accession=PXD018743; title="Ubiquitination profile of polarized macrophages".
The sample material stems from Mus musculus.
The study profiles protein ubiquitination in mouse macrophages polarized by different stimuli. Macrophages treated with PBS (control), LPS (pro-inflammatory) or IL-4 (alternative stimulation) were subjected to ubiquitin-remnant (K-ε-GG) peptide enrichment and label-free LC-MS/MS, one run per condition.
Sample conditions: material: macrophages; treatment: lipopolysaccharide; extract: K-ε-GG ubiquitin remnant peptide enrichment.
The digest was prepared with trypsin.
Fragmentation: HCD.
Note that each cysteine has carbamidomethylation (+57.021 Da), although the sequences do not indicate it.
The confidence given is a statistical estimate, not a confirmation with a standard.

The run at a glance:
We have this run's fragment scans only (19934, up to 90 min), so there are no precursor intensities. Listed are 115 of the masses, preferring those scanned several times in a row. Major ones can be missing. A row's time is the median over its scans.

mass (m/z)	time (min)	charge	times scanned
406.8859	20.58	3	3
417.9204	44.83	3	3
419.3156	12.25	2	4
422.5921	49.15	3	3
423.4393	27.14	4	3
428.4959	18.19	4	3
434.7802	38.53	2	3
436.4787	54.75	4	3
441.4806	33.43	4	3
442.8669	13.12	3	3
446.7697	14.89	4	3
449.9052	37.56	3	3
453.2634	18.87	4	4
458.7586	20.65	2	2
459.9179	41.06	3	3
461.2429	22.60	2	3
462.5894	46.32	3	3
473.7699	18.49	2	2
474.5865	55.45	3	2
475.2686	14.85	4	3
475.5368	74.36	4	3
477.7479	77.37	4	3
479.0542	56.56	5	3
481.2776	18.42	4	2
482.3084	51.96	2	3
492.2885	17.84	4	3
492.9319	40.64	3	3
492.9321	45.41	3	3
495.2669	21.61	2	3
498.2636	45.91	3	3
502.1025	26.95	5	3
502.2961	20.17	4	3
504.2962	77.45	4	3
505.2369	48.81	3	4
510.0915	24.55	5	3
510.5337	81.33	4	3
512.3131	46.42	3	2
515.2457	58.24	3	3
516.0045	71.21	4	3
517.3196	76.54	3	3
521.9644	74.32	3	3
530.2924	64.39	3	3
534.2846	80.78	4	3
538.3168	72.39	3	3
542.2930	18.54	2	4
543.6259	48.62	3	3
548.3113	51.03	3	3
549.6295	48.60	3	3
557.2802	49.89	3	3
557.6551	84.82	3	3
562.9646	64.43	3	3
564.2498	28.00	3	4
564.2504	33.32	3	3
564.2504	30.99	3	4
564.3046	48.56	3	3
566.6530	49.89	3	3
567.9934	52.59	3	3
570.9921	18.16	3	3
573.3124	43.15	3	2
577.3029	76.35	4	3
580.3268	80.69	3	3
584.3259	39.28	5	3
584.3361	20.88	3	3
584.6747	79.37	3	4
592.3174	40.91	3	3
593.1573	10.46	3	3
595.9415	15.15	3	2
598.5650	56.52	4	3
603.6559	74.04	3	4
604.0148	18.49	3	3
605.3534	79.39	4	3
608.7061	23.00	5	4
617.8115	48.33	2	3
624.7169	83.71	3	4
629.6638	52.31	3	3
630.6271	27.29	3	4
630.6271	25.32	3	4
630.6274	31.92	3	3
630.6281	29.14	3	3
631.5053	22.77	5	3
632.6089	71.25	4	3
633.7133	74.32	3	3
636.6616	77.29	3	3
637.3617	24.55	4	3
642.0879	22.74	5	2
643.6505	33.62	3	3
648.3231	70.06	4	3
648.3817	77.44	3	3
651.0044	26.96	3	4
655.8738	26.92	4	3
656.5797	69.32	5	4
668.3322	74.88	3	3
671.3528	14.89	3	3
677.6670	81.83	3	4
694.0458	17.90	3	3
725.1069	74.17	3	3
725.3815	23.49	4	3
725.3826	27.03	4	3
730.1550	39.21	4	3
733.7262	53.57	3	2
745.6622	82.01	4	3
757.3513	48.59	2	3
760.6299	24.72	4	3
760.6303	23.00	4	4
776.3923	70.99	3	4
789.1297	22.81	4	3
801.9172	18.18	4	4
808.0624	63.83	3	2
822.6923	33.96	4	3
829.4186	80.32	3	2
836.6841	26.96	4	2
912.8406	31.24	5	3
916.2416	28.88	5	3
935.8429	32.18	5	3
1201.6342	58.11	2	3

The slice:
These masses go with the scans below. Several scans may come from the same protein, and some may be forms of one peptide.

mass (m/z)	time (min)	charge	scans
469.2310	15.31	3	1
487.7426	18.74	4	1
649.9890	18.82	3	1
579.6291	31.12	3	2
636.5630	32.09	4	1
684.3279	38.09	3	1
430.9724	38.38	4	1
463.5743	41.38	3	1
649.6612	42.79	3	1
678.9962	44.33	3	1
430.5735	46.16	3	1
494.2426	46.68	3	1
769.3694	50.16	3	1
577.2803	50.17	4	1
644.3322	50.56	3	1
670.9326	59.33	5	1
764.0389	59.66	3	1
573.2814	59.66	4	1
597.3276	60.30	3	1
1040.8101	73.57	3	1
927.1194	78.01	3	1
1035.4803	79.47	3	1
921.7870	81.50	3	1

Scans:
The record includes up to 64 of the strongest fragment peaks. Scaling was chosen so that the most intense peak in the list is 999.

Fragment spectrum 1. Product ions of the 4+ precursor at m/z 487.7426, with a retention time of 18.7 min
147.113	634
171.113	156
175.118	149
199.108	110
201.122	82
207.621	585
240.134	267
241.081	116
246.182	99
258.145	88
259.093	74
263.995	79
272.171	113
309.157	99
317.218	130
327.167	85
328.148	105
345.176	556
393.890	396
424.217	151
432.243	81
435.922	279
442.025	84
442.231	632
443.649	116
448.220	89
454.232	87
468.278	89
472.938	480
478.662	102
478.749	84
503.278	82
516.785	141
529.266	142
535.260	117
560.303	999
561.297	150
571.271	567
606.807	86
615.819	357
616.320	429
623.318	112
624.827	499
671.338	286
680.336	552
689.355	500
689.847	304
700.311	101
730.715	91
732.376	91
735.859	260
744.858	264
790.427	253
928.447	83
Putative peptide: KESPEEESK[+114.0429]TKEDAVK [confident]
Protein: Protein mono-ADP-ribosyltransferase PARP14 (Parp14, Q2EMV9)
Annotation: {"147.113": "y(1)", "171.113": "internal AV", "207.621": "y(4)-H2O(2+)", "240.134": "b(2)-H2O", "241.081": "internal EE-H2O", "246.182": "y(2)", "258.145": "b(2)", "259.093": "internal EE", "317.218": "y(3)", "327.167": "b(3)-H2O", "328.148": "b(3)-NH3", "345.176": "b(3)", "424.217": "b(4)-H2O", "432.243": "y(4)", "442.231": "b(4)", "516.785": "y(8)(2+)", "535.260": "y(13)(3+)", "560.303": "y(9)(2+)", "561.297": "y(5)", "571.271": "b(5)", "615.819": "y(10)-H2O(2+)", "616.320": "y(10)-NH3(2+)", "624.827": "y(10)(2+)", "680.336": "y(11)-H2O(2+)", "689.355": "y(11)(2+)", "700.311": "b(6)", "744.858": "y(12)-H2O(2+)", "790.427": "y(7)"}

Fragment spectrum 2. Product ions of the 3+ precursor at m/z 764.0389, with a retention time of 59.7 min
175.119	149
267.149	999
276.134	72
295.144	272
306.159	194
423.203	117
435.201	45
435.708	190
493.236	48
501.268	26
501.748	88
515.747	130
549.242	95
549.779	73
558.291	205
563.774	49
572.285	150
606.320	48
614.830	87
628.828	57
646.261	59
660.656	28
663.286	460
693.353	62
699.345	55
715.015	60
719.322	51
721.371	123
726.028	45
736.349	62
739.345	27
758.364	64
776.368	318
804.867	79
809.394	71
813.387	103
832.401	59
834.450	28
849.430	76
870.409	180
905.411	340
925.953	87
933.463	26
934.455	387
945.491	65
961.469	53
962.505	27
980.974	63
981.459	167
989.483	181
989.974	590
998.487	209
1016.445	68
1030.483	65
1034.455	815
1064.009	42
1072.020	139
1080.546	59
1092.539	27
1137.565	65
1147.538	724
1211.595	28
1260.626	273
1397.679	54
Putative peptide: FFQK[+114.0429]NNHLIEEINNEMR [confident]
Protein: Protein mono-ADP-ribosyltransferase PARP14 (Parp14, Q2EMV9)
Annotation: {"175.119": "y(1)", "267.149": "a(2)", "276.134": "internal FQ", "295.144": "b(2)", "306.159": "y(2)", "423.203": "b(3)", "435.201": "y(3)", "515.747": "b(7)(2+)", "549.242": "y(4)", "563.774": "b(8)-NH3(2+)", "572.285": "b(8)(2+)", "628.828": "b(9)(2+)", "646.261": "y(5)-NH3", "663.286": "y(5)", "693.353": "b(10)(2+)", "699.345": "y(11)(2+)", "715.015": "y(16)(3+)", "758.364": "precursor-NH3(3+)", "776.368": "y(6)", "804.867": "y(13)-NH3(2+)", "813.387": "y(13)(2+)", "905.411": "y(7)", "934.455": "y(14)(2+)", "989.483": "y(15)-H2O(2+)", "989.974": "y(15)-NH3(2+)", "998.487": "y(15)(2+)", "1016.445": "y(8)-H2O", "1030.483": "b(7)", "1034.455": "y(8)", "1072.020": "y(16)(2+)", "1147.538": "y(9)", "1260.626": "y(10)", "1397.679": "y(11)"}

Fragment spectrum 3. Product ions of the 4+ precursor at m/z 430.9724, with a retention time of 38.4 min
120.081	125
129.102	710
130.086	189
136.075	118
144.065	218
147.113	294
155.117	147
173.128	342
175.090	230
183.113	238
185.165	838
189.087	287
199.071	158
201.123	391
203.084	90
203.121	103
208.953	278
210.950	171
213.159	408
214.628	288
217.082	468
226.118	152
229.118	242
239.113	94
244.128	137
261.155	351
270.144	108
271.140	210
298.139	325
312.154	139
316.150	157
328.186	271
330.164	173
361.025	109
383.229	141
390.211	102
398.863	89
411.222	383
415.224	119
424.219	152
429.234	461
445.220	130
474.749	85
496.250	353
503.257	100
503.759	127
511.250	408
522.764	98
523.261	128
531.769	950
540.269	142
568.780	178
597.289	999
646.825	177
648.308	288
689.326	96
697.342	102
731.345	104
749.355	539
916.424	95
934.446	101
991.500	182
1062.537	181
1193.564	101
Putative peptide: VLDTVMAK[+114.0429]THSYNK [confident]
Protein: Protein mono-ADP-ribosyltransferase PARP14 (Parp14, Q2EMV9)
Annotation: {"129.102": "y(1)-H2O", "130.086": "y(1)-NH3", "136.075": "imm(Y)", "147.113": "y(1)", "173.128": "internal TV-CO", "175.090": "internal MA-CO", "183.113": "internal TV-H2O", "185.165": "a(2)", "189.087": "internal DT-CO", "199.071": "internal DT-H2O", "201.123": "internal TV", "203.084": "internal MA", "213.159": "b(2)", "217.082": "internal DT", "229.118": "internal LD", "239.113": "internal TH", "244.128": "y(2)-NH3", "261.155": "y(2)", "298.139": "internal DTV-H2O", "312.154": "internal LDT-H2O", "316.150": "internal DTV", "328.186": "b(3)", "330.164": "internal LDT", "411.222": "b(4)-H2O", "424.219": "y(3)", "429.234": "b(4)", "445.220": "internal MAK[+114.0429]", "496.250": "y(7)(2+)", "511.250": "y(4)", "522.764": "y(8)-H2O(2+)", "523.261": "y(8)-NH3(2+)", "531.769": "y(8)(2+)", "597.289": "y(9)(2+)", "646.825": "y(10)(2+)", "648.308": "y(5)", "697.342": "y(11)(2+)", "731.345": "y(6)-H2O", "749.355": "y(6)", "991.500": "y(7)", "1062.537": "y(8)", "1193.564": "y(9)"}

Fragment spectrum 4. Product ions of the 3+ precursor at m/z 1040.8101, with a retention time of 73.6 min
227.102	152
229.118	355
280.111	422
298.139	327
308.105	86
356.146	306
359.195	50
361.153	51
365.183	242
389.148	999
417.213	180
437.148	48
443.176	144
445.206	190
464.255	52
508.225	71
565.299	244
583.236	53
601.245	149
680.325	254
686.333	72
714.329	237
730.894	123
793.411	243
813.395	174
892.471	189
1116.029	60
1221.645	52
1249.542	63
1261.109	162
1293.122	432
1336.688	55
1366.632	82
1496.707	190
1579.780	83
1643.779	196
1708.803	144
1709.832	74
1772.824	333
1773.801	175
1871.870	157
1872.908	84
Putative peptide: VECFPEESSALVEFCDSK[+114.0429]VLDTVM[+15.9949]AK [confident]
Protein: Protein mono-ADP-ribosyltransferase PARP14 (Parp14, Q2EMV9)
Annotation: {"227.102": "internal PE", "229.118": "b(2)", "280.111": "internal CF-CO", "308.105": "internal CF", "356.146": "internal PEE", "359.195": "internal SSAL", "361.153": "a(3)", "365.183": "y(3)", "389.148": "b(3)", "437.148": "internal ECF", "443.176": "internal PEES", "445.206": "internal DSK[+114.0429]", "464.255": "y(4)", "565.299": "y(5)", "601.245": "internal PEESSA", "680.325": "y(6)", "793.411": "y(7)", "813.395": "y(13)-H2O(2+)", "892.471": "y(8)", "1221.645": "y(10)", "1249.542": "b(11)", "1261.109": "y(22)-CH4SO(2+)", "1293.122": "y(22)(2+)", "1336.688": "y(11)", "1366.632": "y(23)(2+)", "1496.707": "y(12)", "1579.780": "y(13)-CH4SO", "1643.779": "y(13)", "1772.824": "y(14)", "1871.870": "y(15)"}

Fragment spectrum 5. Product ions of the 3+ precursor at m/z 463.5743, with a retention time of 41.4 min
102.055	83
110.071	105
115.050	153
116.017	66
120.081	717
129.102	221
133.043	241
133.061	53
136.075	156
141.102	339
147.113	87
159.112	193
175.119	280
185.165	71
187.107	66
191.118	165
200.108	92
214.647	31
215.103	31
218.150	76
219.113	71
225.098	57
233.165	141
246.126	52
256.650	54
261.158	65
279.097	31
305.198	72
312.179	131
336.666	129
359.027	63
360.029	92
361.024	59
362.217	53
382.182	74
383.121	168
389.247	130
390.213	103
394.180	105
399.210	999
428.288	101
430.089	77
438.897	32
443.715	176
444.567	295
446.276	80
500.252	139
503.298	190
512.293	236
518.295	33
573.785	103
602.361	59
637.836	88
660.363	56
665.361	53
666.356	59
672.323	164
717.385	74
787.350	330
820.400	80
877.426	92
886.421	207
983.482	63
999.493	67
Putative peptide: K[+114.0429]FIVDCISHR [confident]
Protein: Protein mono-ADP-ribosyltransferase PARP14 (Parp14, Q2EMV9)
Annotation: {"110.071": "imm(H)", "120.081": "imm(F)", "133.043": "imm(C(cam))", "175.119": "y(1)", "187.107": "internal VD-CO", "200.108": "y(3)(2+)", "215.103": "internal VD", "225.098": "internal SH", "233.165": "internal FI-CO", "256.650": "y(4)(2+)", "261.158": "internal FI", "312.179": "y(2)", "336.666": "y(5)(2+)", "362.217": "a(2)", "382.182": "y(3)-NH3", "390.213": "b(2)", "394.180": "y(6)(2+)", "399.210": "y(3)", "443.715": "y(7)(2+)", "500.252": "y(8)(2+)", "503.298": "b(3)", "512.293": "y(4)", "573.785": "y(9)(2+)", "602.361": "b(4)", "672.323": "y(5)", "717.385": "b(5)", "787.350": "y(6)", "877.426": "b(6)", "886.421": "y(7)", "999.493": "y(8)"}

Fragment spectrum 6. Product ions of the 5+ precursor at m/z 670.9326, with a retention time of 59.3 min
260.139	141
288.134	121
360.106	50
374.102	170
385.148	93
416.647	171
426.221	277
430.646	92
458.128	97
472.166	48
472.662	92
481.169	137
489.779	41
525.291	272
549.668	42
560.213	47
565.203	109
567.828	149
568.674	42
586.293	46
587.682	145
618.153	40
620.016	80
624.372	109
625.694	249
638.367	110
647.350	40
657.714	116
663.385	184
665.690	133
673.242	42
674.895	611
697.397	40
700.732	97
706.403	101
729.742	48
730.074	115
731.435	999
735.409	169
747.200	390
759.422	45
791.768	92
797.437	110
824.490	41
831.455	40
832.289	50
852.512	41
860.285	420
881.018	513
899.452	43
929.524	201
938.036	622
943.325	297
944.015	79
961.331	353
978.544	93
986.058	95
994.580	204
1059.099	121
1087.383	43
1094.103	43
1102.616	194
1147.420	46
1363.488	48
Putative peptide: CCHCELTWSEINGK[+114.0429]LTIRPAATLVNHR [confident]
Protein: Protein mono-ADP-ribosyltransferase PARP14 (Parp14, Q2EMV9)
Annotation: {"260.139": "internal TW-CO", "288.134": "internal TW", "374.102": "b(5)(2+)", "426.221": "y(3)", "430.646": "b(6)(2+)", "458.128": "b(3)", "472.166": "b(7)-H2O(2+)", "481.169": "b(7)(2+)", "489.779": "y(9)(2+)", "525.291": "y(4)", "565.203": "b(8)-H2O(2+)", "567.828": "y(10)(2+)", "568.674": "y(14)(3+)", "587.682": "y(15)(3+)", "618.153": "b(4)", "624.372": "y(11)(2+)", "625.694": "y(16)(3+)", "638.367": "y(5)", "663.385": "y(17)(3+)", "673.242": "b(10)-H2O(2+)", "674.895": "y(12)(2+)", "706.403": "y(18)(3+)", "731.435": "y(13)(2+)", "735.409": "y(19)(3+)", "747.200": "b(5)", "797.437": "y(20)(3+)", "832.289": "a(6)", "852.512": "y(14)(2+)", "860.285": "b(6)", "881.018": "y(15)(2+)", "929.524": "y(16)-NH3(2+)", "938.036": "y(16)(2+)", "943.325": "b(7)-H2O", "961.331": "b(7)", "978.544": "y(9)", "986.058": "y(17)-NH3(2+)", "994.580": "y(17)(2+)", "1059.099": "y(18)(2+)", "1094.103": "y(19)-NH3(2+)", "1102.616": "y(19)(2+)", "1147.420": "b(8)", "1363.488": "b(10)"}

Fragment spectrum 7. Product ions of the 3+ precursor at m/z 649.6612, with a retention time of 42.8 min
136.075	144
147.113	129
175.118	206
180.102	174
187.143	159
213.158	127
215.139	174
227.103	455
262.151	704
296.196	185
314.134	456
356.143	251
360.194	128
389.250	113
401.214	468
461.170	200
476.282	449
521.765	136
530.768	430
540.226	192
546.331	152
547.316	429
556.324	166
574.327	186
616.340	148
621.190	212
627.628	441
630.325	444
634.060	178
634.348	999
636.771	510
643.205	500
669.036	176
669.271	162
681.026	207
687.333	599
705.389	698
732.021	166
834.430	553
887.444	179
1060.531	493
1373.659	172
Putative peptide: LTVLM[+15.9949]PTDPEEASASK[+114.0429]K [confident]
Protein: Protein mono-ADP-ribosyltransferase PARP14 (Parp14, Q2EMV9)
Annotation: {"147.113": "y(1)", "187.143": "a(2)", "213.158": "internal VL", "215.139": "b(2)", "227.103": "internal PE", "296.196": "b(3)-H2O", "314.134": "internal PTD", "356.143": "internal PEE", "360.194": "internal VLM[+15.9949]", "389.250": "y(2)", "401.214": "internal ASK[+114.0429]", "461.170": "internal M[+15.9949]PTD", "476.282": "y(3)", "521.765": "y(9)-H2O(2+)", "530.768": "y(9)(2+)", "540.226": "internal PTDPE", "546.331": "a(5)", "547.316": "y(4)", "556.324": "b(5)-H2O", "574.327": "b(5)", "616.340": "y(5)-H2O", "634.348": "y(5)", "669.271": "internal PTDPEE", "687.333": "y(12)(2+)", "705.389": "y(6)", "834.430": "y(7)", "887.444": "b(8)", "1060.531": "y(9)", "1373.659": "y(12)"}

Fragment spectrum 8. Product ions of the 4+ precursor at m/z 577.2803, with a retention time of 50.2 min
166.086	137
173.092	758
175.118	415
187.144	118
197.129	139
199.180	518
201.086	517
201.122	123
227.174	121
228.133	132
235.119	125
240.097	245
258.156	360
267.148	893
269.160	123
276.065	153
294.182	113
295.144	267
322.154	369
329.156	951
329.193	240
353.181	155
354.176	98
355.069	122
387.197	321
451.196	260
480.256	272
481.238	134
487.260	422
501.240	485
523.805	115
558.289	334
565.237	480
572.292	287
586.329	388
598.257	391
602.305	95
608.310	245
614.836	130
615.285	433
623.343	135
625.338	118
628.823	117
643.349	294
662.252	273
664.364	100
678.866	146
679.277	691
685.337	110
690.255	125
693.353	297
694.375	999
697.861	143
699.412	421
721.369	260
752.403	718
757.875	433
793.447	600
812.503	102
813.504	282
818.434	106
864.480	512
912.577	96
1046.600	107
Relative to scan 2, this peptide measures about 16.00 Da heavier. Recurring here: that scan's b(2), b(8)(2+), b(9)(2+), b(10)(2+) and y(1). Shifted by that mass: scan 2's y(2) to 322.154, y(3) to 451.196, y(4) to 565.237, y(5) to 679.277.
Putative peptide: FFQK[+114.0429]NNHLIEEINNEM[+15.9949]R [confident]
Protein: Protein mono-ADP-ribosyltransferase PARP14 (Parp14, Q2EMV9)
Annotation: {"175.118": "y(1)", "258.156": "y(2)-CH4SO", "267.148": "a(2)", "295.144": "b(2)", "322.154": "y(2)", "387.197": "y(3)-CH4SO", "451.196": "y(3)", "501.240": "y(4)-CH4SO", "565.237": "y(4)", "572.292": "b(8)(2+)", "615.285": "y(5)-CH4SO", "628.823": "b(9)(2+)", "662.252": "y(5)-NH3", "679.277": "y(5)", "693.353": "b(10)(2+)", "757.875": "b(11)(2+)"}

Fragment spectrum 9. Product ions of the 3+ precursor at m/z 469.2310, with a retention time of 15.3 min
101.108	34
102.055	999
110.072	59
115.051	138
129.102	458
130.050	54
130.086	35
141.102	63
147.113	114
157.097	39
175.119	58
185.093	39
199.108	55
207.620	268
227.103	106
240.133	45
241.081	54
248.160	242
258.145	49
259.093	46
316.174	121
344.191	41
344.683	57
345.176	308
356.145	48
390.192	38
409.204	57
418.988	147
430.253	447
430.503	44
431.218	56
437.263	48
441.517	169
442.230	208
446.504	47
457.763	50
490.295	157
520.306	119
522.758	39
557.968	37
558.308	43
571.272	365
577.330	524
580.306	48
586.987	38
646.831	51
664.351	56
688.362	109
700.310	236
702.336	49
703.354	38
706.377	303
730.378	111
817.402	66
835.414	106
Against scan 1, the neutral mass is about 542.27 Da lighter. Recurring here: scan 1's b(2), b(3), b(4), b(5), b(6) and y(1). Moved by the same mass: scan 1's y(7) to 248.160 (y(2) here).
Putative peptide: KESPEEESK[+114.0429]TK [confident]
Protein: Protein mono-ADP-ribosyltransferase PARP14 (Parp14, Q2EMV9)
Annotation: {"101.108": "a(1)", "102.055": "imm(E)", "129.102": "y(1)-H2O", "130.086": "y(1)-NH3", "147.113": "y(1)", "157.097": "internal SP-CO", "185.093": "internal SP", "199.108": "internal PE-CO", "227.103": "internal PE", "240.133": "b(2)-H2O", "241.081": "internal EE-H2O", "248.160": "y(2)", "258.145": "b(2)", "259.093": "internal EE", "344.191": "internal K[+114.0429]T", "344.683": "y(5)-H2O(2+)", "345.176": "b(3)", "356.145": "internal PEE", "409.204": "y(6)-H2O(2+)", "442.230": "b(4)", "490.295": "y(3)", "571.272": "b(5)", "577.330": "y(4)", "688.362": "y(5)-H2O", "700.310": "b(6)", "706.377": "y(5)", "817.402": "y(6)-H2O", "835.414": "y(6)"}

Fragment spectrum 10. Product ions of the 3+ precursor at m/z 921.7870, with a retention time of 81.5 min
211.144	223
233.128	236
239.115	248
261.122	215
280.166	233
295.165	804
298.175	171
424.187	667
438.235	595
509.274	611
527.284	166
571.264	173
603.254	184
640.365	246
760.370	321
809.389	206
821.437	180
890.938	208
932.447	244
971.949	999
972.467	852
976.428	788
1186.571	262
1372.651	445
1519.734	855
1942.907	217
Putative peptide: THSYNK[+114.0429]MPLSVFPYYPSLGTALY [fairly confident]
Protein: Protein mono-ADP-ribosyltransferase PARP14 (Parp14, Q2EMV9)
Annotation: {"211.144": "internal PL", "233.128": "internal PY-CO", "239.115": "b(2)", "261.122": "internal PY", "280.166": "internal PLS-H2O", "295.165": "y(2)", "298.175": "internal PLS", "424.187": "internal PYY", "527.284": "internal PSLGTA", "603.254": "b(5)", "760.370": "b(12)(2+)", "821.437": "y(8)", "971.949": "b(15)(2+)", "976.428": "b(7)", "1186.571": "b(9)", "1372.651": "b(11)", "1519.734": "b(12)", "1942.907": "b(15)"}

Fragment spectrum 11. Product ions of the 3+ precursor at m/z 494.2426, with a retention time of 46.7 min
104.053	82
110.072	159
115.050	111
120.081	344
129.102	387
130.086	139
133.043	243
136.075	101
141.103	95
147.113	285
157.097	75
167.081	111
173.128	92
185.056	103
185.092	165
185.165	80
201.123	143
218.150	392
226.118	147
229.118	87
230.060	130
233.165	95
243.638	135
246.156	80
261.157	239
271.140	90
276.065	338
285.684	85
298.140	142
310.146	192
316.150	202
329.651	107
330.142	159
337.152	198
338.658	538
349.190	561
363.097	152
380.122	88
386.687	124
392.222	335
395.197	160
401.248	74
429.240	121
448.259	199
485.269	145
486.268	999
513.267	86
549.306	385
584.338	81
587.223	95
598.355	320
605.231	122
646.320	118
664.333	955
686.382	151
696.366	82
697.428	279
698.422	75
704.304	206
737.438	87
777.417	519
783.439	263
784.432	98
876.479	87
Putative peptide: CDSK[+114.0429]VLDTVMAK [confident]
Protein: Protein mono-ADP-ribosyltransferase PARP14 (Parp14, Q2EMV9)
Annotation: {"104.053": "imm(M)", "129.102": "y(1)-H2O", "130.086": "y(1)-NH3", "133.043": "a(1)", "147.113": "y(1)", "201.123": "y(2)-NH3", "218.150": "y(2)", "276.065": "b(2)", "298.140": "internal DTV-H2O", "316.150": "internal DTV", "349.190": "y(3)", "363.097": "b(3)", "448.259": "y(4)", "549.306": "y(5)", "587.223": "b(4)-H2O", "605.231": "b(4)", "646.320": "y(6)-H2O", "664.333": "y(6)", "704.304": "b(5)", "777.417": "y(7)", "876.479": "y(8)"}

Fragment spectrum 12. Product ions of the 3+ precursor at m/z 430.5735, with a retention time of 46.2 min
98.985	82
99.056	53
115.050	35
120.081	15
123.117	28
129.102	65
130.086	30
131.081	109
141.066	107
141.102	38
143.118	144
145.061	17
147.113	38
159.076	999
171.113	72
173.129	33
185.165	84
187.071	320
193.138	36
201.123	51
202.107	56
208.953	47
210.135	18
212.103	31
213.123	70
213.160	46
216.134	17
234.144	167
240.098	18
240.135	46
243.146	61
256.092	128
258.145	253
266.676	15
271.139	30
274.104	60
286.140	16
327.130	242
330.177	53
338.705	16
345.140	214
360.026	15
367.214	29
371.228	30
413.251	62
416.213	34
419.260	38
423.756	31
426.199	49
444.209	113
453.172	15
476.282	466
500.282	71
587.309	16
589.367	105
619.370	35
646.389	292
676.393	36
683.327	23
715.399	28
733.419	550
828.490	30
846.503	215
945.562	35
Putative peptide: DASAVLSGIK[+114.0429]SK [confident]
Protein: Protein mono-ADP-ribosyltransferase PARP14 (Parp14, Q2EMV9)
Annotation: {"129.102": "y(1)-H2O", "130.086": "y(1)-NH3", "143.118": "internal AV-CO", "145.061": "internal SG", "147.113": "y(1)", "159.076": "a(2)", "171.113": "internal AV", "173.129": "internal LS-CO", "185.165": "internal VL-CO", "187.071": "b(2)", "201.123": "internal LS", "213.160": "internal VL", "216.134": "y(2)-H2O", "234.144": "y(2)", "240.135": "internal SAV-H2O", "256.092": "b(3)-H2O", "258.145": "internal SAV", "274.104": "b(3)", "327.130": "b(4)-H2O", "330.177": "internal K[+114.0429]S", "345.140": "b(4)", "367.214": "y(6)(2+)", "371.228": "internal SAVL", "413.251": "internal GIK[+114.0429]", "416.213": "a(5)", "423.756": "y(7)(2+)", "426.199": "b(5)-H2O", "444.209": "b(5)", "476.282": "y(3)", "500.282": "internal SGIK[+114.0429]", "589.367": "y(4)", "646.389": "y(5)", "733.419": "y(6)", "828.490": "y(7)-H2O", "846.503": "y(7)"}

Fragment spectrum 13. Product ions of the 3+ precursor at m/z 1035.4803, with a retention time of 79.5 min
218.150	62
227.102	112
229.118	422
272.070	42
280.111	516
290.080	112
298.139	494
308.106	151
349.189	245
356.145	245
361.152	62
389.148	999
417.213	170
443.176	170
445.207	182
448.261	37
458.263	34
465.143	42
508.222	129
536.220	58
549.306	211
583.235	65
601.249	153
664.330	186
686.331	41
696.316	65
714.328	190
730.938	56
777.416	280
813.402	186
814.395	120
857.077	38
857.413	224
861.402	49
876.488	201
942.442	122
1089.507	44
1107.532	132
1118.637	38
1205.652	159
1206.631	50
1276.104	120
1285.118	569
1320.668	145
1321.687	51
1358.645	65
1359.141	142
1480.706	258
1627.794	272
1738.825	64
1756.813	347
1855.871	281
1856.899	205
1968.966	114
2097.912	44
Compared with scan 4, the neutral mass is about 15.99 Da lighter. The peaks in common include scan 4's b(2) and b(3). Moved by the same mass: that scan's y(3) to 349.189, y(4) to 448.261, y(5) to 549.306, y(6) to 664.330, y(7) to 777.416.
Putative peptide: VECFPEESSALVEFCDSK[+114.0429]VLDTVMAK [confident]
Protein: Protein mono-ADP-ribosyltransferase PARP14 (Parp14, Q2EMV9)
Annotation: {"218.150": "y(2)", "227.102": "internal PE", "229.118": "b(2)", "272.070": "internal EC-H2O", "280.111": "internal CF-CO", "290.080": "internal EC", "308.106": "internal CF", "349.189": "y(3)", "356.145": "internal PEE", "361.152": "a(3)", "389.148": "b(3)", "443.176": "internal PEES", "445.207": "internal DSK[+114.0429]", "448.261": "y(4)", "508.222": "a(4)", "536.220": "b(4)", "549.306": "y(5)", "601.249": "internal PEESSA", "664.330": "y(6)", "777.416": "y(7)", "814.395": "y(13)(2+)", "876.488": "y(8)", "1107.532": "y(19)(2+)", "1118.637": "y(9)", "1205.652": "y(10)", "1276.104": "y(22)-H2O(2+)", "1285.118": "y(22)(2+)", "1320.668": "y(11)", "1358.645": "y(23)(2+)", "1359.141": "y(23)(2+) 13C", "1480.706": "y(12)", "1627.794": "y(13)", "1738.825": "y(14)-H2O", "1756.813": "y(14)", "1855.871": "y(15)", "1968.966": "y(16)"}

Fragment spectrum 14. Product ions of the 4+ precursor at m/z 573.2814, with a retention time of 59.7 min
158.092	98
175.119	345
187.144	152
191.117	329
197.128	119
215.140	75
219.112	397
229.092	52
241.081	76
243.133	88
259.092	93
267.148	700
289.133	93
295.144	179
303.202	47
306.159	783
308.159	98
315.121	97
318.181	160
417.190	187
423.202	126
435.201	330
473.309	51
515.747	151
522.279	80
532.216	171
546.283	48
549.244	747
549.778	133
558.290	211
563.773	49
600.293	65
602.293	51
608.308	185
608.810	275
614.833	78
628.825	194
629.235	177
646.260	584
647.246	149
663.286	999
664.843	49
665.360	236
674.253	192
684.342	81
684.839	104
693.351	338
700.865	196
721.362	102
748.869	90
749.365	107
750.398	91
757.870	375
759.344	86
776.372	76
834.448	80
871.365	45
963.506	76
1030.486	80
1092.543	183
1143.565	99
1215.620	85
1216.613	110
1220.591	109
The same neutral mass as scan 2, in a different charge state and at about the same time. The peaks in common include scan 2's b(9)(2+), b(10)(2+), y(1), y(2), y(3), y(4), y(5) and y(6).
Putative peptide: FFQK[+114.0429]NNHLIEEINNEMR [confident]
Protein: Protein mono-ADP-ribosyltransferase PARP14 (Parp14, Q2EMV9)
Annotation: {"158.092": "y(1)-NH3", "175.119": "y(1)", "215.140": "internal IE-CO", "229.092": "internal NN", "241.081": "internal EE-H2O", "243.133": "internal IE", "259.092": "internal EE", "267.148": "a(2)", "289.133": "y(2)-NH3", "295.144": "b(2)", "306.159": "y(2)", "417.190": "y(3)-H2O", "423.202": "b(3)", "435.201": "y(3)", "515.747": "b(7)(2+)", "532.216": "y(4)-NH3", "549.244": "y(4)", "563.773": "b(8)-NH3(2+)", "628.825": "b(9)(2+)", "646.260": "y(5)-NH3", "663.286": "y(5)", "684.342": "b(10)-H2O(2+)", "684.839": "b(10)-NH3(2+)", "693.351": "b(10)(2+)", "748.869": "b(11)-H2O(2+)", "749.365": "b(11)-NH3(2+)", "757.870": "b(11)(2+)", "759.344": "y(6)-NH3", "776.372": "y(6)", "1030.486": "b(7)", "1143.565": "b(8)"}

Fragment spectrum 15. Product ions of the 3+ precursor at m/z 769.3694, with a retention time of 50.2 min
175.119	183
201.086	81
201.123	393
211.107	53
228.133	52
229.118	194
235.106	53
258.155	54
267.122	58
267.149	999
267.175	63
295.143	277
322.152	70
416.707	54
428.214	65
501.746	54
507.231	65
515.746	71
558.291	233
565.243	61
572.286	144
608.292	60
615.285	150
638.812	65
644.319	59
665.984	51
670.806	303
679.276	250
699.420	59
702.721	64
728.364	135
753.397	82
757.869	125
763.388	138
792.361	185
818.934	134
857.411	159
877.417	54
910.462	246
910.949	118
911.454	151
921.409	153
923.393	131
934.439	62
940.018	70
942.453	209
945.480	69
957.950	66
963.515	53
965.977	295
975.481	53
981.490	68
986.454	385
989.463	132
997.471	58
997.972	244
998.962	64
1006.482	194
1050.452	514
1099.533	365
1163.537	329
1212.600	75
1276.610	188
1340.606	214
Same neutral mass as scan 8, in a different charge state and at about the same time. The peaks in common include that scan's b(2), b(8)(2+), b(11)(2+), y(1), y(2), y(4) and y(5).
Putative peptide: FFQK[+114.0429]NNHLIEEINNEM[+15.9949]R [confident]
Protein: Protein mono-ADP-ribosyltransferase PARP14 (Parp14, Q2EMV9)
Annotation: {"175.119": "y(1)", "228.133": "internal IN", "258.155": "y(2)-CH4SO", "267.149": "a(2)", "295.143": "b(2)", "322.152": "y(2)", "507.231": "b(7)-NH3(2+)", "515.746": "b(7)(2+)", "565.243": "y(4)", "572.286": "b(8)(2+)", "608.292": "internal K[+114.0429]NNH", "615.285": "y(5)-CH4SO", "638.812": "y(10)(2+)", "679.276": "y(5)", "728.364": "y(6)-CH4SO", "757.869": "b(11)(2+)", "792.361": "y(6)", "857.411": "y(7)-CH4SO", "921.409": "y(7)", "942.453": "y(14)(2+)", "986.454": "y(8)-CH4SO", "997.471": "y(15)-H2O(2+)", "997.972": "y(15)-NH3(2+)", "1006.482": "y(15)(2+)", "1050.452": "y(8)", "1099.533": "y(9)-CH4SO", "1163.537": "y(9)", "1276.610": "y(10)"}

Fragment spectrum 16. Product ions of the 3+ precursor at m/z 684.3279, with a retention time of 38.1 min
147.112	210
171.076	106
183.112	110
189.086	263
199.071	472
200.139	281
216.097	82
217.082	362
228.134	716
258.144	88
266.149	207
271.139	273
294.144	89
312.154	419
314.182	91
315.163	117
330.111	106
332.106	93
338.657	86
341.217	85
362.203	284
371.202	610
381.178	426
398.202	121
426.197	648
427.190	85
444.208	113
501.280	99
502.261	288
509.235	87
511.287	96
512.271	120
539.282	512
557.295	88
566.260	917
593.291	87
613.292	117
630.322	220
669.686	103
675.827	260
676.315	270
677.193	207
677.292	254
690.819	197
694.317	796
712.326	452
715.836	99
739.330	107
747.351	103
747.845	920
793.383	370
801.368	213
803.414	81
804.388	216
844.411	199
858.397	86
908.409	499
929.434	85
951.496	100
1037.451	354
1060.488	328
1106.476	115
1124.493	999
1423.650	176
Putative peptide: ESLNIAGK[+114.0429]SEDVQGM[+15.9949]SQK [confident]
Protein: Protein mono-ADP-ribosyltransferase PARP14 (Parp14, Q2EMV9)
Annotation: {"147.112": "y(1)", "189.086": "a(2)", "199.071": "b(2)-H2O", "200.139": "internal LN-CO", "216.097": "internal SQ", "217.082": "b(2)", "228.134": "internal LN", "258.144": "y(2)-NH3", "312.154": "b(3)-H2O", "315.163": "internal SLN", "332.106": "internal SED", "338.657": "y(6)-H2O(2+)", "341.217": "internal LNI", "362.203": "y(3)", "371.202": "internal AGK[+114.0429]", "426.197": "b(4)-H2O", "444.208": "b(4)", "502.261": "y(5)-CH4SO", "509.235": "y(4)", "539.282": "b(5)-H2O", "557.295": "b(5)", "566.260": "y(5)", "630.322": "y(6)-CH4SO", "676.315": "y(6)-H2O", "677.292": "y(6)-NH3", "694.317": "y(6)", "712.326": "y(12)(2+)", "739.330": "y(13)-NH3(2+)", "747.845": "y(13)(2+)", "793.383": "y(7)", "804.388": "y(14)(2+)", "844.411": "y(8)-CH4SO", "908.409": "y(8)", "1037.451": "y(9)", "1060.488": "y(10)-CH4SO", "1106.476": "y(10)-H2O", "1124.493": "y(10)", "1423.650": "y(12)"}

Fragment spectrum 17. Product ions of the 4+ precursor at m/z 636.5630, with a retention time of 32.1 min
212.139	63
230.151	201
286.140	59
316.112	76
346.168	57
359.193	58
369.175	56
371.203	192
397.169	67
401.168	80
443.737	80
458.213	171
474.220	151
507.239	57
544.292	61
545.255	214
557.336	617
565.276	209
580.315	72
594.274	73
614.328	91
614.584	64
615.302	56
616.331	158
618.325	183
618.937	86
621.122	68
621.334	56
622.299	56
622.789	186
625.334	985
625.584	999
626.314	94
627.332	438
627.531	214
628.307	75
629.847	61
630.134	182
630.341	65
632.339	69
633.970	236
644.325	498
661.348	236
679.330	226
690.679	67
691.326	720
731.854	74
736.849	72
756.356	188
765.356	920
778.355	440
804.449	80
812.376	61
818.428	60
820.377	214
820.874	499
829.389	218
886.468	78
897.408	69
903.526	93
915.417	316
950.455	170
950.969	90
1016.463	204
Putative peptide: TKEDAVK[+114.0429]QGDLDITHSPSSGSEK [confident]
Protein: Protein mono-ADP-ribosyltransferase PARP14 (Parp14, Q2EMV9)
Annotation: {"212.139": "b(2)-H2O", "230.151": "b(2)", "286.140": "internal DAV", "316.112": "internal EDA", "346.168": "y(7)(2+)", "359.193": "b(3)", "371.203": "internal K[+114.0429]Q", "401.168": "internal GDLD", "443.737": "b(7)(2+)", "458.213": "y(9)(2+)", "474.220": "b(4)", "507.239": "y(5)", "545.255": "b(5)", "565.276": "y(11)(2+)", "594.274": "y(6)", "616.331": "a(6)", "622.789": "y(12)(2+)", "626.314": "b(6)-H2O", "633.970": "y(17)(3+)", "644.325": "b(6)", "679.330": "y(13)(2+)", "690.679": "y(19)(3+)", "691.326": "y(7)", "736.849": "y(14)(2+)", "756.356": "y(15)-H2O(2+)", "765.356": "y(15)(2+)", "778.355": "y(8)", "820.377": "y(16)-H2O(2+)", "820.874": "y(16)-NH3(2+)", "829.389": "y(16)(2+)", "886.468": "b(7)", "897.408": "y(9)-H2O", "915.417": "y(9)", "950.455": "y(17)(2+)", "1016.463": "y(10)"}

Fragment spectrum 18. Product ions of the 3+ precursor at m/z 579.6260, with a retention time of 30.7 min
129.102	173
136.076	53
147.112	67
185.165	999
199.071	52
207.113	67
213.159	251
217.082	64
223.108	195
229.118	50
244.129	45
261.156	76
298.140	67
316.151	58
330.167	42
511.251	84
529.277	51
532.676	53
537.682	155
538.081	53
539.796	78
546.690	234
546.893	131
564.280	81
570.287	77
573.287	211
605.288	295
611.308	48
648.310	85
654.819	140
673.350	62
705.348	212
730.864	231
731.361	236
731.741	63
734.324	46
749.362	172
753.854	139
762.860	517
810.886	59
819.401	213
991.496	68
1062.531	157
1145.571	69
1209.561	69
Relative to scan 3, this peptide measures about 16.00 Da heavier. Recurring here: scan 3's b(2), y(1), y(2), y(4), y(5), y(6), y(7) and y(8). Moved by the same mass, divided by the ion's charge: scan 3's y(9) to 1209.561, y(9)(2+) to 605.288, y(10)(2+) to 654.819, y(11)(2+) to 705.348.
Putative peptide: VLDTVM[+15.9949]AK[+114.0429]THSYNK [confident]
Protein: Protein mono-ADP-ribosyltransferase PARP14 (Parp14, Q2EMV9)
Annotation: {"129.102": "y(1)-H2O", "136.076": "imm(Y)", "147.112": "y(1)", "185.165": "a(2)", "199.071": "internal DT-H2O", "213.159": "b(2)", "217.082": "internal DT", "229.118": "internal LD", "244.129": "y(2)-NH3", "261.156": "y(2)", "298.140": "internal DTV-H2O", "316.151": "internal DTV", "330.167": "internal LDT", "511.251": "y(4)", "573.287": "y(9)-CH4SO(2+)", "605.288": "y(9)(2+)", "648.310": "y(5)", "654.819": "y(10)(2+)", "673.350": "y(11)-CH4SO(2+)", "705.348": "y(11)(2+)", "730.864": "y(12)-CH4SO(2+)", "731.361": "y(12)-CH4SO(2+) 13C", "749.362": "y(6)", "753.854": "y(12)-H2O(2+)", "762.860": "y(12)(2+)", "810.886": "y(13)-NH3(2+)", "819.401": "y(13)(2+)", "991.496": "y(7)", "1062.531": "y(8)", "1145.571": "y(9)-CH4SO", "1209.561": "y(9)"}

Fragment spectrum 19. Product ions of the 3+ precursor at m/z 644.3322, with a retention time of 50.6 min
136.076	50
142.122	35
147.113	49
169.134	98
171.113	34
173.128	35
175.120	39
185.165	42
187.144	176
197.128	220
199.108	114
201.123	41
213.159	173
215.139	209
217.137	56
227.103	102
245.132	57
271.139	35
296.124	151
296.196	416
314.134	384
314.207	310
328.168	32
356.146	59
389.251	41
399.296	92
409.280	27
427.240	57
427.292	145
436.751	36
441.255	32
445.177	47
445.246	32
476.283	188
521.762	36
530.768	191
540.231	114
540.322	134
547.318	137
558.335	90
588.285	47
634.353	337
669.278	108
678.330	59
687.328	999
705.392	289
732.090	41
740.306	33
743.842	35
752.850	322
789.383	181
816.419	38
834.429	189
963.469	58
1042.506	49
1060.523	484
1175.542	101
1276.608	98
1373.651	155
Against scan 7, the neutral mass is about 15.99 Da lighter. Recurring here: that scan's y(4), y(5), y(6), y(7), y(9), y(9)(2+), y(12) and y(12)(2+). Moved by the same mass: scan 7's b(5) to 558.335.
Putative peptide: LTVLMPTDPEEASASK[+114.0429]K [confident]
Protein: Protein mono-ADP-ribosyltransferase PARP14 (Parp14, Q2EMV9)
Annotation: {"147.113": "y(1)", "171.113": "internal PT-CO", "173.128": "internal TV-CO", "185.165": "internal VL-CO", "187.144": "a(2)", "197.128": "b(2)-H2O", "199.108": "internal PT", "201.123": "internal TV", "213.159": "internal VL", "215.139": "b(2)", "217.137": "internal LM-CO", "227.103": "internal PE", "245.132": "internal LM", "296.124": "internal PTD-H2O", "296.196": "b(3)-H2O", "314.134": "internal PTD", "314.207": "b(3)", "356.146": "internal PEE", "389.251": "y(2)", "399.296": "a(4)", "409.280": "b(4)-H2O", "427.292": "b(4)", "441.255": "internal VLMP", "445.177": "internal MPTD", "445.246": "internal TVLM", "476.283": "y(3)", "521.762": "y(9)-H2O(2+)", "530.768": "y(9)(2+)", "540.231": "internal PTDPE", "540.322": "b(5)-H2O", "547.318": "y(4)", "558.335": "b(5)", "588.285": "y(10)(2+)", "634.353": "y(5)", "678.330": "y(12)-H2O(2+)", "687.328": "y(12)(2+)", "705.392": "y(6)", "743.842": "y(13)-H2O(2+)", "752.850": "y(13)(2+)", "816.419": "y(7)-H2O", "834.429": "y(7)", "963.469": "y(8)", "1042.506": "y(9)-H2O", "1060.523": "y(9)", "1175.542": "y(10)", "1276.608": "y(11)", "1373.651": "y(12)"}

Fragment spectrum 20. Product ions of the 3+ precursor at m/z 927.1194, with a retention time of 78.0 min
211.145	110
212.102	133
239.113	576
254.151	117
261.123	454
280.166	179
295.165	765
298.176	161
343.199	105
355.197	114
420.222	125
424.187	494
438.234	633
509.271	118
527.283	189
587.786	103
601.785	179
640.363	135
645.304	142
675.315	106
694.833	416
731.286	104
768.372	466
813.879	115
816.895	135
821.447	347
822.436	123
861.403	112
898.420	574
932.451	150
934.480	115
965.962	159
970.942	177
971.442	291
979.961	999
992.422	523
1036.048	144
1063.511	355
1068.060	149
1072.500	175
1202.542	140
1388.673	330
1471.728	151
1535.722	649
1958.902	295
Compared with scan 10, this peptide measures about 16.00 Da heavier. Shared peaks include scan 10's b(2), y(2) and y(8). Moved by the same mass, divided by the ion's charge: scan 10's b(7) to 992.422, b(9) to 1202.542, b(11) to 1388.673, b(12) to 1535.722, b(12)(2+) to 768.372.
Putative peptide: THSYNK[+114.0429]M[+15.9949]PLSVFPYYPSLGTALY [fairly confident]
Protein: Protein mono-ADP-ribosyltransferase PARP14 (Parp14, Q2EMV9)
Annotation: {"211.145": "internal PL", "239.113": "b(2)", "261.123": "internal PY", "280.166": "internal PLS-H2O", "295.165": "y(2)", "298.176": "internal PLS", "343.199": "internal LGTA", "355.197": "internal PSLG", "424.187": "internal PYY", "527.283": "internal PSLGTA", "601.785": "b(9)(2+)", "645.304": "b(10)(2+)", "694.833": "b(11)(2+)", "768.372": "b(12)(2+)", "816.895": "b(13)(2+)", "821.447": "y(8)", "898.420": "b(14)(2+)", "970.942": "b(15)-H2O(2+)", "971.442": "b(15)-NH3(2+)", "979.961": "b(15)(2+)", "992.422": "b(7)", "1202.542": "b(9)", "1388.673": "b(11)", "1471.728": "b(12)-CH4SO", "1535.722": "b(12)", "1958.902": "b(15)"}

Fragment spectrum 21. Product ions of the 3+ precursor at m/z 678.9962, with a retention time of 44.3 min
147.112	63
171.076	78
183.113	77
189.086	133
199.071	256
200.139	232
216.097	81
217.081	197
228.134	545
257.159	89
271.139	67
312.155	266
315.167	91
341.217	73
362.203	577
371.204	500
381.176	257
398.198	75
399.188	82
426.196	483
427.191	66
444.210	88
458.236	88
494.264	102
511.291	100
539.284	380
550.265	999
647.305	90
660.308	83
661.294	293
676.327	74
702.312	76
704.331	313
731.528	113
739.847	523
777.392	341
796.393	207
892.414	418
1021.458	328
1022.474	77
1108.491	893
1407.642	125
Compared with scan 16, the neutral mass is about 16.00 Da lighter. Recurring here: that scan's b(2), b(4), y(1) and y(3). Shifted by that mass: scan 16's y(5) to 550.265, y(7) to 777.392, y(8) to 892.414, y(9) to 1021.458, y(10) to 1108.491.
Putative peptide: ESLNIAGK[+114.0429]SEDVQGMSQK [confident]
Protein: Protein mono-ADP-ribosyltransferase PARP14 (Parp14, Q2EMV9)
Annotation: {"147.112": "y(1)", "189.086": "a(2)", "199.071": "b(2)-H2O", "200.139": "internal LN-CO", "216.097": "internal SQ", "217.081": "b(2)", "228.134": "internal LN", "257.159": "y(2)-H2O", "312.155": "b(3)-H2O", "315.167": "internal SLN", "341.217": "internal LNI", "362.203": "y(3)", "371.204": "internal AGK[+114.0429]", "426.196": "b(4)-H2O", "444.210": "b(4)", "458.236": "internal AGK[+114.0429]S", "539.284": "b(5)-H2O", "550.265": "y(5)", "660.308": "y(6)-H2O", "661.294": "y(6)-NH3", "704.331": "y(12)(2+)", "739.847": "y(13)(2+)", "777.392": "y(7)", "796.393": "y(14)(2+)", "892.414": "y(8)", "1021.458": "y(9)", "1108.491": "y(10)", "1407.642": "y(12)"}

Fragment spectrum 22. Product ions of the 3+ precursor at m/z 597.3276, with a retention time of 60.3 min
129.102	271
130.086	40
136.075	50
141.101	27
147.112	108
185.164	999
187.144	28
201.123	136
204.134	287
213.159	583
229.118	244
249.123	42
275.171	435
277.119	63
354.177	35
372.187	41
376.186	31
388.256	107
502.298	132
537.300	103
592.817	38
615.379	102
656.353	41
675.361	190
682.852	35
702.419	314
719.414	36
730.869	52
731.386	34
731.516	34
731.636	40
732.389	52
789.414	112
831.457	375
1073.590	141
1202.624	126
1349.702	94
Putative peptide: VLVEFEK[+114.0429]ESLNIAGK [confident]
Protein: Protein mono-ADP-ribosyltransferase PARP14 (Parp14, Q2EMV9)
Annotation: {"129.102": "y(1)-H2O", "130.086": "y(1)-NH3", "147.112": "y(1)", "185.164": "a(2)", "201.123": "internal SL", "204.134": "y(2)", "213.159": "b(2)", "229.118": "internal VE", "249.123": "internal EF-CO", "275.171": "y(3)", "277.119": "internal EF", "354.177": "internal EK[+114.0429]-H2O", "372.187": "internal EK[+114.0429]", "376.186": "internal VEF", "388.256": "y(4)", "502.298": "y(5)", "537.300": "y(9)(2+)", "592.817": "y(10)-H2O(2+)", "615.379": "y(6)", "675.361": "y(11)(2+)", "702.419": "y(7)", "730.869": "y(12)-H2O(2+)", "789.414": "y(13)(2+)", "831.457": "y(8)", "1073.590": "y(9)", "1202.624": "y(10)", "1349.702": "y(11)"}

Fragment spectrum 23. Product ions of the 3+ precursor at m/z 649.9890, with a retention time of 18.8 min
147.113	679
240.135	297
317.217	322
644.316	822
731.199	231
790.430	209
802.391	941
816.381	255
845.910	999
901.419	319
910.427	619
The same neutral mass as scan 1, in a different charge state and at about the same time. Recurring here: scan 1's y(1), y(3) and y(7).
Putative peptide: KESPEEESK[+114.0429]TKEDAVK [fairly confident]
Protein: Protein mono-ADP-ribosyltransferase PARP14 (Parp14, Q2EMV9)
Annotation: {"147.113": "y(1)", "240.135": "b(2)-H2O", "317.217": "y(3)", "644.316": "precursor-NH3(3+)", "790.430": "y(7)", "802.391": "y(13)(2+)", "816.381": "b(13)(2+)", "845.910": "y(14)(2+)", "901.419": "b(15)(2+)", "910.427": "y(15)(2+)"}

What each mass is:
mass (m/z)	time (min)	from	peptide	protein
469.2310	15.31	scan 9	KESPEEESK[+114.0429]TK	Parp14
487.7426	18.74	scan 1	KESPEEESK[+114.0429]TKEDAVK	Parp14
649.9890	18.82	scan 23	KESPEEESK[+114.0429]TKEDAVK	Parp14
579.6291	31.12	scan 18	VLDTVM[+15.9949]AK[+114.0429]THSYNK	Parp14
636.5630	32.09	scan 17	TKEDAVK[+114.0429]QGDLDITHSPSSGSEK	Parp14
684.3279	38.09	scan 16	ESLNIAGK[+114.0429]SEDVQGM[+15.9949]SQK	Parp14
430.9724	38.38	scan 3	VLDTVMAK[+114.0429]THSYNK	Parp14
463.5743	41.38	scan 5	K[+114.0429]FIVDCISHR	Parp14
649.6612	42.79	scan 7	LTVLM[+15.9949]PTDPEEASASK[+114.0429]K	Parp14
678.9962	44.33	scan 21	ESLNIAGK[+114.0429]SEDVQGMSQK	Parp14
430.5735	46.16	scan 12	DASAVLSGIK[+114.0429]SK	Parp14
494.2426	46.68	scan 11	CDSK[+114.0429]VLDTVMAK	Parp14
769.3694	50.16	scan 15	FFQK[+114.0429]NNHLIEEINNEM[+15.9949]R	Parp14
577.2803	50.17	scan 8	FFQK[+114.0429]NNHLIEEINNEM[+15.9949]R	Parp14
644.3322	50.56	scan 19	LTVLMPTDPEEASASK[+114.0429]K	Parp14
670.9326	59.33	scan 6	CCHCELTWSEINGK[+114.0429]LTIRPAATLVNHR	Parp14
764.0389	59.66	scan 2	FFQK[+114.0429]NNHLIEEINNEMR	Parp14
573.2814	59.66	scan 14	FFQK[+114.0429]NNHLIEEINNEMR	Parp14
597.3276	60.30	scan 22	VLVEFEK[+114.0429]ESLNIAGK	Parp14
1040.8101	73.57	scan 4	VECFPEESSALVEFCDSK[+114.0429]VLDTVM[+15.9949]AK	Parp14
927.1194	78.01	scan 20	THSYNK[+114.0429]M[+15.9949]PLSVFPYYPSLGTALY	Parp14
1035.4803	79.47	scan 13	VECFPEESSALVEFCDSK[+114.0429]VLDTVMAK	Parp14
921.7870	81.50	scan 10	THSYNK[+114.0429]MPLSVFPYYPSLGTALY	Parp14

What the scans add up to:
- Scans 1, 2, 3, 4, 5, 6, 7, 8, 9, 10, 11, 12, 13, 14, 15, 16, 17, 18, 19, 20, 21, 22 and 23: 14 peptides of Protein mono-ADP-ribosyltransferase PARP14 (Parp14, Q2EMV9). These scans cover residues 85-101, 104-135, 202-211, 260-308, 332-375, 384-395 and 422-446 of its 1817 residues.